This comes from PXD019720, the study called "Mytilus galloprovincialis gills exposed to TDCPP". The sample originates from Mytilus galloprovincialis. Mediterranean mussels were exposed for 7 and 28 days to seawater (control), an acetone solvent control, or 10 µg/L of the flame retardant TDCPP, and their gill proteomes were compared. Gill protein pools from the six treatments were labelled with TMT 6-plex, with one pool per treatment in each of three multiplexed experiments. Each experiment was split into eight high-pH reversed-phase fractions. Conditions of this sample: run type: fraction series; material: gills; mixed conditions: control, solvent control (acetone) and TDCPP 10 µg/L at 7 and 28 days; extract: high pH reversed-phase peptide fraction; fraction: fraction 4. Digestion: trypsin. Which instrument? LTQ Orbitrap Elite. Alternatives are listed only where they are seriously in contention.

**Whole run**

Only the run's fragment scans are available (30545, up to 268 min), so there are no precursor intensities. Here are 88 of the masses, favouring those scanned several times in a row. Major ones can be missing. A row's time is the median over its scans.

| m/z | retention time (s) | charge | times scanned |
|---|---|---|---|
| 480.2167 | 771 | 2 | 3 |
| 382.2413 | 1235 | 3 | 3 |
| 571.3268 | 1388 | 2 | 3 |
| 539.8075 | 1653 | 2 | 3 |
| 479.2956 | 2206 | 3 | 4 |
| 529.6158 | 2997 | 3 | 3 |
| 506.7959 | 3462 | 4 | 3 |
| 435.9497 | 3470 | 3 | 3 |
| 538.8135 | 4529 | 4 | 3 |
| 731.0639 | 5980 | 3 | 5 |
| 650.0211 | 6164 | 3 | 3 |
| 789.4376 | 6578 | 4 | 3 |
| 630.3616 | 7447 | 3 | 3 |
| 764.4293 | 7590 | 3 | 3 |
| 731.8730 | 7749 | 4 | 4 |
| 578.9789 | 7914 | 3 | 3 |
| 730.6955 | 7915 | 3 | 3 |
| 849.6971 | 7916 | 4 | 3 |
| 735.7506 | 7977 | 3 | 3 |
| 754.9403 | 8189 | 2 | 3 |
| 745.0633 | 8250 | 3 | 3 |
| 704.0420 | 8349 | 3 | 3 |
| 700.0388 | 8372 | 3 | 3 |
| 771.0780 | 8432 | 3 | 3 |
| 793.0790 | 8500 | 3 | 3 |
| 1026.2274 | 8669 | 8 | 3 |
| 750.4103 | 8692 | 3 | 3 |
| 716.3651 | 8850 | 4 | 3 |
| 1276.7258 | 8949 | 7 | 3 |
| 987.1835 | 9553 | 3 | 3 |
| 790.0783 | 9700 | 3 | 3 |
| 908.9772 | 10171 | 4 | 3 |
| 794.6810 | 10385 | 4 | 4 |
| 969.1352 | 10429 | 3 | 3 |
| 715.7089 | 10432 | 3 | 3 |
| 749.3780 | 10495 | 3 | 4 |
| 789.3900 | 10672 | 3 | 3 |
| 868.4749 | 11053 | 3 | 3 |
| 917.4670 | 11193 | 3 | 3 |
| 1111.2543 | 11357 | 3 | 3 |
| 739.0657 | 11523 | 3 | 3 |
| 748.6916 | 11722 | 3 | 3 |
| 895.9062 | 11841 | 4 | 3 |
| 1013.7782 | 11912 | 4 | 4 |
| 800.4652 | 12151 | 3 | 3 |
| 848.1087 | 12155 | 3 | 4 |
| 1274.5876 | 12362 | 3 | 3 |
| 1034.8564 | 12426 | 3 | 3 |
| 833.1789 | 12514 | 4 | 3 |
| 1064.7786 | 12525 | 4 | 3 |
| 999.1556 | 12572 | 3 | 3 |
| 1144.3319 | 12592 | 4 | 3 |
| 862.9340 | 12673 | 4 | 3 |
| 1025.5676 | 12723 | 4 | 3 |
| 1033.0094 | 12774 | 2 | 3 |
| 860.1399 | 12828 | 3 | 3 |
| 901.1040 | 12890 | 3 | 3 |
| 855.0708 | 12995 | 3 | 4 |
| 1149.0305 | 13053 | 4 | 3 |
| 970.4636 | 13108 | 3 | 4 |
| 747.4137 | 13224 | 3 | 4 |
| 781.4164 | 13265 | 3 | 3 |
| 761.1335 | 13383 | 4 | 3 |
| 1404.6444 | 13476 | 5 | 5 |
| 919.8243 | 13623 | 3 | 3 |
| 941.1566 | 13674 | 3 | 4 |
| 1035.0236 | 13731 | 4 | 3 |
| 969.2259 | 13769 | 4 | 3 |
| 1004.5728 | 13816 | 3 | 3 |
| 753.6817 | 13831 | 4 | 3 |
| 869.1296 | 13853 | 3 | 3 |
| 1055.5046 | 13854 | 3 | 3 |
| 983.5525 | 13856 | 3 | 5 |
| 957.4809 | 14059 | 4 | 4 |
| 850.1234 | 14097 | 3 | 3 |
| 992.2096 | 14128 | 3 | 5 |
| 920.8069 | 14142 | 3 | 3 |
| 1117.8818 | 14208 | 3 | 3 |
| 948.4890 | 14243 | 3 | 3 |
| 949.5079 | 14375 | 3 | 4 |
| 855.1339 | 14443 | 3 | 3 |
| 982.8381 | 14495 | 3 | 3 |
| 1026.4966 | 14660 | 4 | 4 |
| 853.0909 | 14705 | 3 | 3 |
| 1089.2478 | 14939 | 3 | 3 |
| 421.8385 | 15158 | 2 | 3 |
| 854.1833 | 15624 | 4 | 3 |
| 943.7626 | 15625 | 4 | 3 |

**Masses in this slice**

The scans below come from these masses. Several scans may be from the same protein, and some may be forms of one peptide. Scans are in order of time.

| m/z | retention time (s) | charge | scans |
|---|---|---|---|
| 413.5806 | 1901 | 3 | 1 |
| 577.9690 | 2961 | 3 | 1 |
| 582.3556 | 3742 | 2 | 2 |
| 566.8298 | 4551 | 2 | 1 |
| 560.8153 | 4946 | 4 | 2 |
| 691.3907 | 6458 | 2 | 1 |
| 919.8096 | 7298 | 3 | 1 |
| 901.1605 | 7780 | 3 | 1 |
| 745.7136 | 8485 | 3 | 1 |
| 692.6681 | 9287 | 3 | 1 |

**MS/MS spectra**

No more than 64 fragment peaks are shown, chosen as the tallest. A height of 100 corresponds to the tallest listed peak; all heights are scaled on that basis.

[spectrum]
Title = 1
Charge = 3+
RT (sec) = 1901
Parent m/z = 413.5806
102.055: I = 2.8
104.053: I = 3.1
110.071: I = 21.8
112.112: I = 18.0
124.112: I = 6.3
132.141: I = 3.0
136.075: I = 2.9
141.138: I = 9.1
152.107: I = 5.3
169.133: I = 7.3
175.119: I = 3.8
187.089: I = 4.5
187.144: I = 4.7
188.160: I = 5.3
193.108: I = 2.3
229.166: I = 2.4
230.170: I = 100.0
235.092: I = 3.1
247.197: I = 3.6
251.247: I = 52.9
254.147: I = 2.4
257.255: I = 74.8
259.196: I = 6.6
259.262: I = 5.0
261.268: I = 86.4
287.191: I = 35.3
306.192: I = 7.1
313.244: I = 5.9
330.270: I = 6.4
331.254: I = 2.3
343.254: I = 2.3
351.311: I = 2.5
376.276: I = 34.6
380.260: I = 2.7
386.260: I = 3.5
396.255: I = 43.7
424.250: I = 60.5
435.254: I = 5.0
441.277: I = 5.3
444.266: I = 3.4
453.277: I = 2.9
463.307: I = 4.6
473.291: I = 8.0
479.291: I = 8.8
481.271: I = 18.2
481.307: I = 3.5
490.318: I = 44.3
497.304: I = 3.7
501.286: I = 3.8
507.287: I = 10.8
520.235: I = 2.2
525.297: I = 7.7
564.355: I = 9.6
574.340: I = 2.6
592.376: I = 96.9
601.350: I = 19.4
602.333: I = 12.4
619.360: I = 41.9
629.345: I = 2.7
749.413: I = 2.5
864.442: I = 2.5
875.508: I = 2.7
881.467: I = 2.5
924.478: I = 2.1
Peptide call: [+229.1629]-GHPDINK[+229.1629] (prob. 50%)
Assignments: 110.071 H immonium, 230.170 cleaved tag, 259.196 a_1, 287.191 b_1, 376.276 y_1, 396.255 a_2, 424.250 b_2, 473.291 y_2-NH3, 490.318 y_2, 749.413 b_5

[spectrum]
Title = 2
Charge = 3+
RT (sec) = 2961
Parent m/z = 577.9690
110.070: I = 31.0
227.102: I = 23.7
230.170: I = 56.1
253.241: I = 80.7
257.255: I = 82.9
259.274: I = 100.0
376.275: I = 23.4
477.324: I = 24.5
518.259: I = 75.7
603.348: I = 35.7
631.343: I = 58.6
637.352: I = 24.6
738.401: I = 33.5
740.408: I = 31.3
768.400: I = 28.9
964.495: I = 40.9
Peptide call: [+229.1629]-QC[+57.0215]LHPETC[+57.0215]TK[+229.1629] (prob. 99%)
Assignments: 110.070 H immonium, 227.102 internal PE, 230.170 cleaved tag, 376.275 y_1, 477.324 y_2, 518.259 b_2, 603.348 a_3, 631.343 b_3, 637.352 y_3, 738.401 y_4, 740.408 a_4, 768.400 b_4, 964.495 y_6

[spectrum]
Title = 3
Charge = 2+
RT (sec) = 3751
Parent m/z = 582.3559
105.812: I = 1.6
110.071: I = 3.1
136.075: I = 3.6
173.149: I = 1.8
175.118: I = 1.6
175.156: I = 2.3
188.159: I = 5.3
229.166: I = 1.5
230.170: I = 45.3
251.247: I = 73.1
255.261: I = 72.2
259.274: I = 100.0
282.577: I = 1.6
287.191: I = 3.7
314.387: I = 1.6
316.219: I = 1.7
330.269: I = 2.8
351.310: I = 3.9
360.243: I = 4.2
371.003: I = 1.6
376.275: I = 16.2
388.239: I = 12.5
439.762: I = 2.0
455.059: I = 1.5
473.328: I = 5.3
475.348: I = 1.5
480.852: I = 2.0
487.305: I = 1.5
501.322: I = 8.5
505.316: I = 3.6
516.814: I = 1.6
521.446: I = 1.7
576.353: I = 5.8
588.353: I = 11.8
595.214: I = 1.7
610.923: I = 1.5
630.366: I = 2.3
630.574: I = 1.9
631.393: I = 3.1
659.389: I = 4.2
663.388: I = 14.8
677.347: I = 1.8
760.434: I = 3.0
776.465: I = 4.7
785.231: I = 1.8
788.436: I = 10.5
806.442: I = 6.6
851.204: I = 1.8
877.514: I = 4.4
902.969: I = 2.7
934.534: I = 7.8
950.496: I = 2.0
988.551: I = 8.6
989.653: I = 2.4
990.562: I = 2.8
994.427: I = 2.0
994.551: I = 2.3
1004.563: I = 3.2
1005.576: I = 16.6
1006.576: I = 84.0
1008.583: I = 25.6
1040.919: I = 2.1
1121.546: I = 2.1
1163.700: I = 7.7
Peptide call: [+229.1629]-GTLSAEK[+229.1629] (prob. 99%)
Assignments: 230.170 cleaved tag, 287.191 b_1, 360.243 a_2, 376.275 y_1, 388.239 b_2, 473.328 a_3, 487.305 y_2-H2O, 501.322 b_3, 505.316 y_2, 576.353 y_3, 588.353 b_4, 631.393 a_5, 659.389 b_5, 663.388 y_4, 760.434 a_6, 776.465 y_5, 788.436 b_6, 877.514 y_6, 1163.700 parent

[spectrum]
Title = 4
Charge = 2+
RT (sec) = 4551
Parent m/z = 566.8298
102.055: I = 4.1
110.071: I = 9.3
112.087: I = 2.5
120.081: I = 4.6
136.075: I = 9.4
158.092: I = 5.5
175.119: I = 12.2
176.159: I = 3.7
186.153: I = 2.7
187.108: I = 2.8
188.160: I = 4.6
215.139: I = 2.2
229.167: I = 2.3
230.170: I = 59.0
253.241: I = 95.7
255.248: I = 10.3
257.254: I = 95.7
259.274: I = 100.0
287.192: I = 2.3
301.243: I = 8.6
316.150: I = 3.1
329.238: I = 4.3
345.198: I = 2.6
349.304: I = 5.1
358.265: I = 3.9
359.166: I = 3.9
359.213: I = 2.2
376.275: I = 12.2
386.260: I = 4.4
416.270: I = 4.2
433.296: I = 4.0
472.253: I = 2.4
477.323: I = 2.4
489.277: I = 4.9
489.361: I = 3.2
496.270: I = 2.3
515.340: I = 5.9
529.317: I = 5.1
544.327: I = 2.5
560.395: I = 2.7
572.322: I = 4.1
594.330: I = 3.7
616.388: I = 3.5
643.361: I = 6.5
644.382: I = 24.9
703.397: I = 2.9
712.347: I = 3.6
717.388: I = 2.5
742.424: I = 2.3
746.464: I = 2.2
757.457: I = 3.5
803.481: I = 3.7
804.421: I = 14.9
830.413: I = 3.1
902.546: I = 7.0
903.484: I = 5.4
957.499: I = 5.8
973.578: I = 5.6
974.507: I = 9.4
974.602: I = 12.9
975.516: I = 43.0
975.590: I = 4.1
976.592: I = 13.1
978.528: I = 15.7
Peptide call: [+229.1629]-VSVEINSR (prob. 90%)
Assignments: 102.055 E immonium, 112.087 R-NH3 immonium, 158.092 y_1-NH3, 175.119 y_1, 230.170 cleaved tag, 301.243 a_1, 329.238 b_1, 359.166 y_3-NH3, 416.270 b_2, 472.253 y_4-NH3, 489.277 y_4, 515.340 b_3, 616.388 a_4, 644.382 b_4, 717.388 y_6, 804.421 y_7

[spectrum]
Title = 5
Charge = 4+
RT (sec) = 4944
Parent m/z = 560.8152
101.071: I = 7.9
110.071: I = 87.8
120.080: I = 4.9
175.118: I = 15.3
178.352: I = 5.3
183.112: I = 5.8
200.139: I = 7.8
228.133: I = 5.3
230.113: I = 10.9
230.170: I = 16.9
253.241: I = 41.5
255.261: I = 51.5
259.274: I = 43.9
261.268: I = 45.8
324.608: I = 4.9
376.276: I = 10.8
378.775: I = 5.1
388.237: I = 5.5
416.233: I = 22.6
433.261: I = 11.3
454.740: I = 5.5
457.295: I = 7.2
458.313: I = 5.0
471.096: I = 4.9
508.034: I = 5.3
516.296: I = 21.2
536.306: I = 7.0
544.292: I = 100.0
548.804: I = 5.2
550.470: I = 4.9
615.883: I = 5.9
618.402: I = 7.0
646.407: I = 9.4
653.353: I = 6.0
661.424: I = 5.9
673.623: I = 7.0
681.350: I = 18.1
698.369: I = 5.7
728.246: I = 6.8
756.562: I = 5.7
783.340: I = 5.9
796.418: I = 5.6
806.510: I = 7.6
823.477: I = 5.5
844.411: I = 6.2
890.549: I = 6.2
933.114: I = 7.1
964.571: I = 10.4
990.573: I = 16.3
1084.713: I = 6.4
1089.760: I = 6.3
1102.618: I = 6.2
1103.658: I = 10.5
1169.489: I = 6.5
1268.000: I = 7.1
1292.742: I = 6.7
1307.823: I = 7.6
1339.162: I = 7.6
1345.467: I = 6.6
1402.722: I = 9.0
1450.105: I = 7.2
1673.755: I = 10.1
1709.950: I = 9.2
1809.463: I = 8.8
Peptide call: [+229.1629]-GEQHNLTQITLDEK[+229.1629]R (prob. 99%)
Assignments: 101.071 Q immonium, 110.071 H immonium, 175.118 y_1, 230.170 cleaved tag, 388.237 a_2, 416.233 b_2, 454.740 b_6(2+), 516.296 a_3, 544.292 b_3, 653.353 a_4, 661.424 y_3, 681.350 b_4, 990.573 y_6, 1103.658 y_7

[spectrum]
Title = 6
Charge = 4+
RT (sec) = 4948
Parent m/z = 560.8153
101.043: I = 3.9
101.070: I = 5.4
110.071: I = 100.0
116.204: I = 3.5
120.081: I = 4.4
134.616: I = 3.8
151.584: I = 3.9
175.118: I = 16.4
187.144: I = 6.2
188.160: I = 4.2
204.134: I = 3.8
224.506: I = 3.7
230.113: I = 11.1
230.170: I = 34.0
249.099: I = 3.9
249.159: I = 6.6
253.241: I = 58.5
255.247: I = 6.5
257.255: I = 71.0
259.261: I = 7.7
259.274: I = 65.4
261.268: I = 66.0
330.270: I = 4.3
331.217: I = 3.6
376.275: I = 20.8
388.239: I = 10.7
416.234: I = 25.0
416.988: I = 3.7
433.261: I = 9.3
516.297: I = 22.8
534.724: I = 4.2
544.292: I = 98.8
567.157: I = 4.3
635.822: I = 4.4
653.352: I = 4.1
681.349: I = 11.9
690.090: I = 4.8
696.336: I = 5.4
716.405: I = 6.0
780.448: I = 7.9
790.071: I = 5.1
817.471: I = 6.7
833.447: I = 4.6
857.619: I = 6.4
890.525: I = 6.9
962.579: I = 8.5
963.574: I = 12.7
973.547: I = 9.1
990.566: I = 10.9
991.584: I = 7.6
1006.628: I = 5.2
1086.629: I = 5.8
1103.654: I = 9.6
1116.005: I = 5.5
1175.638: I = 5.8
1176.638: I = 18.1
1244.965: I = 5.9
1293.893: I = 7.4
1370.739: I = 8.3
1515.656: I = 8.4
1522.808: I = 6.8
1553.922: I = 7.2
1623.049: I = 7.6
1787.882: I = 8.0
Same precursor as scan 5 and at about the same time. The peaks in common include that scan's b_2, b_3, b_4, y_1, y_6 and y_7.
Peptide call: [+229.1629]-GEQHNLTQITLDEK[+229.1629]R (prob. 99%)
Assignments: 101.070 Q immonium, 110.071 H immonium, 175.118 y_1, 230.170 cleaved tag, 331.217 y_3(2+), 388.239 a_2, 416.234 b_2, 516.297 a_3, 544.292 b_3, 653.352 a_4, 681.349 b_4, 780.448 y_11(2+), 973.547 y_6-NH3, 990.566 y_6, 1086.629 y_7-NH3, 1103.654 y_7

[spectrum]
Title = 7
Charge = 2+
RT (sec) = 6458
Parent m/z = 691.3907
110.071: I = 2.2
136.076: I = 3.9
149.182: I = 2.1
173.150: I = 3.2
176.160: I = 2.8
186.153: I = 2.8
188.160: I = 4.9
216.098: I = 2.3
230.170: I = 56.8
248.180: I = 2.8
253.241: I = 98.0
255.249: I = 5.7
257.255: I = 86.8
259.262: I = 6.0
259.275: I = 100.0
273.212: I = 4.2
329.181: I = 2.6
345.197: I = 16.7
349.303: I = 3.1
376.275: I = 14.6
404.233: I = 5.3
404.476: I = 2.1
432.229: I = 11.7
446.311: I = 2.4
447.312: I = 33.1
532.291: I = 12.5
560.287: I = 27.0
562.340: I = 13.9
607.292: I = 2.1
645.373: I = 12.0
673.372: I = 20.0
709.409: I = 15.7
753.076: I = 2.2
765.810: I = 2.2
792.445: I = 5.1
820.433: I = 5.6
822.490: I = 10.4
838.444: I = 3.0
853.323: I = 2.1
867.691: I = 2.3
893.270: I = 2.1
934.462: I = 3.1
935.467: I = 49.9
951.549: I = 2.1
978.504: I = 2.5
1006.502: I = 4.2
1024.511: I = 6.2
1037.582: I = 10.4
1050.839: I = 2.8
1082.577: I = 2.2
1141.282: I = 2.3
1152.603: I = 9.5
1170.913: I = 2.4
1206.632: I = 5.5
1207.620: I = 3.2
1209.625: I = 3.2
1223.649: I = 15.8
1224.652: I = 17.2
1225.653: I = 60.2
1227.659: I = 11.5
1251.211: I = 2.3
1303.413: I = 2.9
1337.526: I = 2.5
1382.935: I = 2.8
Peptide call: [+229.1629]-DSQLFDAK[+229.1629] (prob. 99%)
Assignments: 230.170 cleaved tag, 329.181 internal SQL, 345.197 b_1, 376.275 y_1, 404.233 a_2, 432.229 b_2, 447.312 y_2, 532.291 a_3, 560.287 b_3, 562.340 y_3, 645.373 a_4, 673.372 b_4, 709.409 y_4, 792.445 a_5, 820.433 b_5, 822.490 y_5, 935.467 b_6, 978.504 a_7, 1006.502 b_7, 1037.582 y_7

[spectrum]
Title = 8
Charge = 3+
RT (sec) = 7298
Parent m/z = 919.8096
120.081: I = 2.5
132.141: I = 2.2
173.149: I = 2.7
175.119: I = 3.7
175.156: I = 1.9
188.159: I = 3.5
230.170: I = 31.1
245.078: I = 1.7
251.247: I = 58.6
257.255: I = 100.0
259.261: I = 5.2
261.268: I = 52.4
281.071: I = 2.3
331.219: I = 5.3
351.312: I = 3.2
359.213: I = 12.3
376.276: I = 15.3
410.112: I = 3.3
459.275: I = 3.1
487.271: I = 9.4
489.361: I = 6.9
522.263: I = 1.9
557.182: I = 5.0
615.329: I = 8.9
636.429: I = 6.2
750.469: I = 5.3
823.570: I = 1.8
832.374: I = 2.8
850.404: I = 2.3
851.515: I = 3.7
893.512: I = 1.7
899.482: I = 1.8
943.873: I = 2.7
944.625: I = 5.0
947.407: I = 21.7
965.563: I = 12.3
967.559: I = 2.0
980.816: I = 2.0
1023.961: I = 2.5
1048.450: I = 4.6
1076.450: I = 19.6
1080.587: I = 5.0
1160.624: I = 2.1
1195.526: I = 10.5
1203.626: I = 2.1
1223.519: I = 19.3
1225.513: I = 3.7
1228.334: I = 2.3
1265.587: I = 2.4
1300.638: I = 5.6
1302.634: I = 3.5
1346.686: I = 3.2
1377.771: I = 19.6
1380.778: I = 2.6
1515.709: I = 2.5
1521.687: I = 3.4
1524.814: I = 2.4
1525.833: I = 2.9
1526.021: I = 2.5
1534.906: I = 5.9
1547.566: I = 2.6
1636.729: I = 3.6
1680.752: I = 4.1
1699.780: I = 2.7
Peptide call: [+229.1629]-EQQC[+57.0215]GDEFPK[+229.1629]DNTNFLK[+229.1629] (prob. 99%)
Assignments: 120.081 F immonium, 230.170 cleaved tag, 331.219 a_1, 359.213 b_1, 376.276 y_1, 459.275 a_2, 487.271 b_2, 489.361 y_2, 615.329 b_3, 636.429 y_3, 750.469 y_4, 832.374 b_5, 851.515 y_5, 899.482 internal PK[+229.1629]DNTN, 947.407 b_6, 965.563 y_6, 1048.450 a_7, 1076.450 b_7, 1080.587 y_7, 1195.526 a_8, 1223.519 b_8, 1534.906 y_9

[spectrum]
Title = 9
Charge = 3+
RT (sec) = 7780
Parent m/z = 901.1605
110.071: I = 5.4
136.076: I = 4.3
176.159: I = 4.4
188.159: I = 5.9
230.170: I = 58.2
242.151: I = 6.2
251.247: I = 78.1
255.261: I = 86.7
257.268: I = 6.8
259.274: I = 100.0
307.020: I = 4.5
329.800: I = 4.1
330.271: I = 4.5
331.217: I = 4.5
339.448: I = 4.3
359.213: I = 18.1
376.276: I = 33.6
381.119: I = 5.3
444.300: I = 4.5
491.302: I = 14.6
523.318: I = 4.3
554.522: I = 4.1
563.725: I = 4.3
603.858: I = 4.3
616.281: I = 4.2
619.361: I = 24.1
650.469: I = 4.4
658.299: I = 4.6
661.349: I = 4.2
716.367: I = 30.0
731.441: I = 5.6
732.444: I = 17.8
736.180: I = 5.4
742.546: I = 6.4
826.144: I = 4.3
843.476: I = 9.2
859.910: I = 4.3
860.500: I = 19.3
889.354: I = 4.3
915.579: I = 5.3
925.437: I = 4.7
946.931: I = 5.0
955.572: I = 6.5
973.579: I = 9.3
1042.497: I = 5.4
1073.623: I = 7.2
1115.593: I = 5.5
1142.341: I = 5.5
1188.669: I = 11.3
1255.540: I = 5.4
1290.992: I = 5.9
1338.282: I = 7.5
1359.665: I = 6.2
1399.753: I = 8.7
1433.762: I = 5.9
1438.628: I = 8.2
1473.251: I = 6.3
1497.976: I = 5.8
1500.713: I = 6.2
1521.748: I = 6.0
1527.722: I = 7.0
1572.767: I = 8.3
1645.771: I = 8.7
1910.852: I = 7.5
Peptide call: [+229.1629]-ELEDK[+229.1629]YYNNTLQIQDK[+229.1629] (prob. 99%)
Assignments: 136.076 Y immonium, 230.170 cleaved tag, 331.217 a_1, 359.213 b_1, 376.276 y_1, 444.300 a_2, 491.302 y_2, 619.361 y_3, 716.367 b_4, 732.444 y_4, 843.476 y_5-NH3, 860.500 y_5, 955.572 y_6-H2O, 973.579 y_6, 1073.623 b_5, 1115.593 y_14(2+), 1188.669 y_8, 1399.753 b_7

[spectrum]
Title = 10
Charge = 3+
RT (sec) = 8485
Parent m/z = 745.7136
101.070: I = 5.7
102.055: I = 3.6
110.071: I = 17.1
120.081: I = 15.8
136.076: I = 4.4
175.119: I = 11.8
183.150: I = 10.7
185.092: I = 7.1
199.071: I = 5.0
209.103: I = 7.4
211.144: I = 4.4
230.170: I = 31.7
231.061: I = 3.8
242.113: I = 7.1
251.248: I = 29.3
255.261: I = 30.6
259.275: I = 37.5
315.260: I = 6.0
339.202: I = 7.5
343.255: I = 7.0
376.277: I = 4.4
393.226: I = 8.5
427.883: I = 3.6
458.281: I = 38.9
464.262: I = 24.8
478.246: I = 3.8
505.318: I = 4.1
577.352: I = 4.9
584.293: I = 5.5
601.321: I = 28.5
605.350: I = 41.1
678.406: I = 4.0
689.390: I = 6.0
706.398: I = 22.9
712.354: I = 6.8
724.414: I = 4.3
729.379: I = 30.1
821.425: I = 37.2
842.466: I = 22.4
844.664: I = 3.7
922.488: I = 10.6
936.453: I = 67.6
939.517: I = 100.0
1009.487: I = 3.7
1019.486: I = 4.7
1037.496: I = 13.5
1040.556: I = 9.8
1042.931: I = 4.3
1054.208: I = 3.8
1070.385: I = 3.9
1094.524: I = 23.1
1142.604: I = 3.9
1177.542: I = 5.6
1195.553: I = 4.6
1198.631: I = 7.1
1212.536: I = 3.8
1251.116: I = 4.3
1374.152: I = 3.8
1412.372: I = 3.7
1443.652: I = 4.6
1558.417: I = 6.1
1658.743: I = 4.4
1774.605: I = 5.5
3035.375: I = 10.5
Peptide call: [+229.1629]-IDFTDDTGTTPLQHAAFR (prob. 99%)
Assignments: 101.070 Q immonium, 110.071 H immonium, 120.081 F immonium, 175.119 y_1, 183.150 internal PL-CO, 209.103 internal HA, 211.144 internal PL, 230.170 cleaved tag, 231.061 internal DD, 315.260 a_1, 339.202 internal PLQ, 343.255 b_1, 393.226 y_3, 458.281 b_2, 464.262 y_4, 577.352 a_3, 584.293 y_5-NH3, 601.321 y_5, 605.350 b_3, 678.406 a_4, 706.398 b_4, 712.354 y_6-NH3, 729.379 y_6, 821.425 b_5, 842.466 y_7, 922.488 y_8-NH3, 936.453 b_6, 939.517 y_8, 1019.486 b_7-H2O, 1037.496 b_7, 1040.556 y_9, 1094.524 b_8, 1198.631 y_11

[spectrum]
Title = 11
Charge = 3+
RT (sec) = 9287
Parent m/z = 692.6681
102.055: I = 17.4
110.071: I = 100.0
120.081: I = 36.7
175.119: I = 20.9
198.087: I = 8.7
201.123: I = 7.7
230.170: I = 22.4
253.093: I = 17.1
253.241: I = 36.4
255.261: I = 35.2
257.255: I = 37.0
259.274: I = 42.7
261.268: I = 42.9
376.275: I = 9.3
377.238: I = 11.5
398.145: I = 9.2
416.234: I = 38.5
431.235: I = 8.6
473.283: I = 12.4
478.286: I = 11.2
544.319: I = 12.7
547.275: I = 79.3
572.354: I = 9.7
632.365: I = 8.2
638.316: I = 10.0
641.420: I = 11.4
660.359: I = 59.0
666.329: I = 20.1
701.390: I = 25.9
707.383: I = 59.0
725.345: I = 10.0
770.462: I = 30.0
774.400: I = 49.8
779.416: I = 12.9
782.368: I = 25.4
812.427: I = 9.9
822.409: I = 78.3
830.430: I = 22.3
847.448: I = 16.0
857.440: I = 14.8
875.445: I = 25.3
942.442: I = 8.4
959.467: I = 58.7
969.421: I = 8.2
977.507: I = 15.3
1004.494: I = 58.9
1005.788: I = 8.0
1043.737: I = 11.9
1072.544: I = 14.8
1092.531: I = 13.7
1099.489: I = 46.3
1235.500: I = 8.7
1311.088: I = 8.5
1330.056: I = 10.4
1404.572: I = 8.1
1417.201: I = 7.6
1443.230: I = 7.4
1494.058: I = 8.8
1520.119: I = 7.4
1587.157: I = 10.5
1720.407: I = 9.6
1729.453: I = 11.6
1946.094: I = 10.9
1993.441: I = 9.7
Peptide call: [+229.1629]-FTC[+57.0215]SGTTDFEEVANLR (prob. 99%)
Assignments: 102.055 E immonium, 120.081 F immonium, 175.119 y_1, 230.170 cleaved tag, 377.238 b_1, 473.283 y_4, 478.286 b_2, 572.354 y_5, 638.316 b_3, 701.390 y_6, 725.345 b_4, 782.368 b_5, 812.427 y_7-H2O, 830.430 y_7, 977.507 y_8, 1092.531 y_9, 1099.489 b_8
Looks chimeric with: [+229.1629]-ADMINTELHDYLAQGR, charge 3, m/z 692.68; its peaks: 416.234 b_2, 431.235 y_4, 544.319 y_5, 547.275 b_3, 660.359 b_4, 707.383 y_6, 774.400 b_5, 822.409 y_7, 875.445 b_6, 959.467 y_8, 1004.494 b_7

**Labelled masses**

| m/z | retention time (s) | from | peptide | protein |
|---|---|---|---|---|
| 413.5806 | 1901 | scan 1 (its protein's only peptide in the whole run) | [+229.1629]-GHPDINK[+229.1629] (uncertain) | B box-type domain-containing protein (A0A8B6D830), if the peptide is right (rests on one peptide) |
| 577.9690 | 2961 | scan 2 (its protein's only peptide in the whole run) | [+229.1629]-QC[+57.0215]LHPETC[+57.0215]TK[+229.1629] | Epithelial splicing regulatory protein 1/2 (A0A8B6F6B0) (rests on one peptide) |
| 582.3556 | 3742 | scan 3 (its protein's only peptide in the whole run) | [+229.1629]-GTLSAEK[+229.1629] | LRP2-binding protein (A0A8B6CET6) (rests on one peptide) |
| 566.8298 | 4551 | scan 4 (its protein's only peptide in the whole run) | [+229.1629]-VSVEINSR | N-acetylgalactosamine kinase (A0A8B6FKZ4) (rests on one peptide) |
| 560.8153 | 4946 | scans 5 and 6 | [+229.1629]-GEQHNLTQITLDEK[+229.1629]R | Uncharacterized protein (A0A8B6DI09) |
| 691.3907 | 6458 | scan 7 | [+229.1629]-DSQLFDAK[+229.1629] | Uncharacterized protein (A0A8B6DI09) |
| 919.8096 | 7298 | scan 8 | [+229.1629]-EQQC[+57.0215]GDEFPK[+229.1629]DNTNFLK[+229.1629] | Protein sleepless (A0A8B6EIQ6) |
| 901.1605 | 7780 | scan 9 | [+229.1629]-ELEDK[+229.1629]YYNNTLQIQDK[+229.1629] | Uncharacterized protein (A0A8B6DI09) |
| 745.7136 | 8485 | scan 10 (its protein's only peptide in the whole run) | [+229.1629]-IDFTDDTGTTPLQHAAFR | MYND-type domain-containing protein (A0A8B6CW59) (rests on one peptide) |
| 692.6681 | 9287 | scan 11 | [+229.1629]-FTC[+57.0215]SGTTDFEEVANLR | Neuronal cell adhesion molecule (A0A8B6CBW5) |

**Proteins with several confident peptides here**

- Scans 5, 6, 7 and 9: 3 peptides of Uncharacterized protein (MGAL_10B076897, A0A8B6DI09). These scans cover residues 235-242, 270-284 and 296-311 of its 556 residues.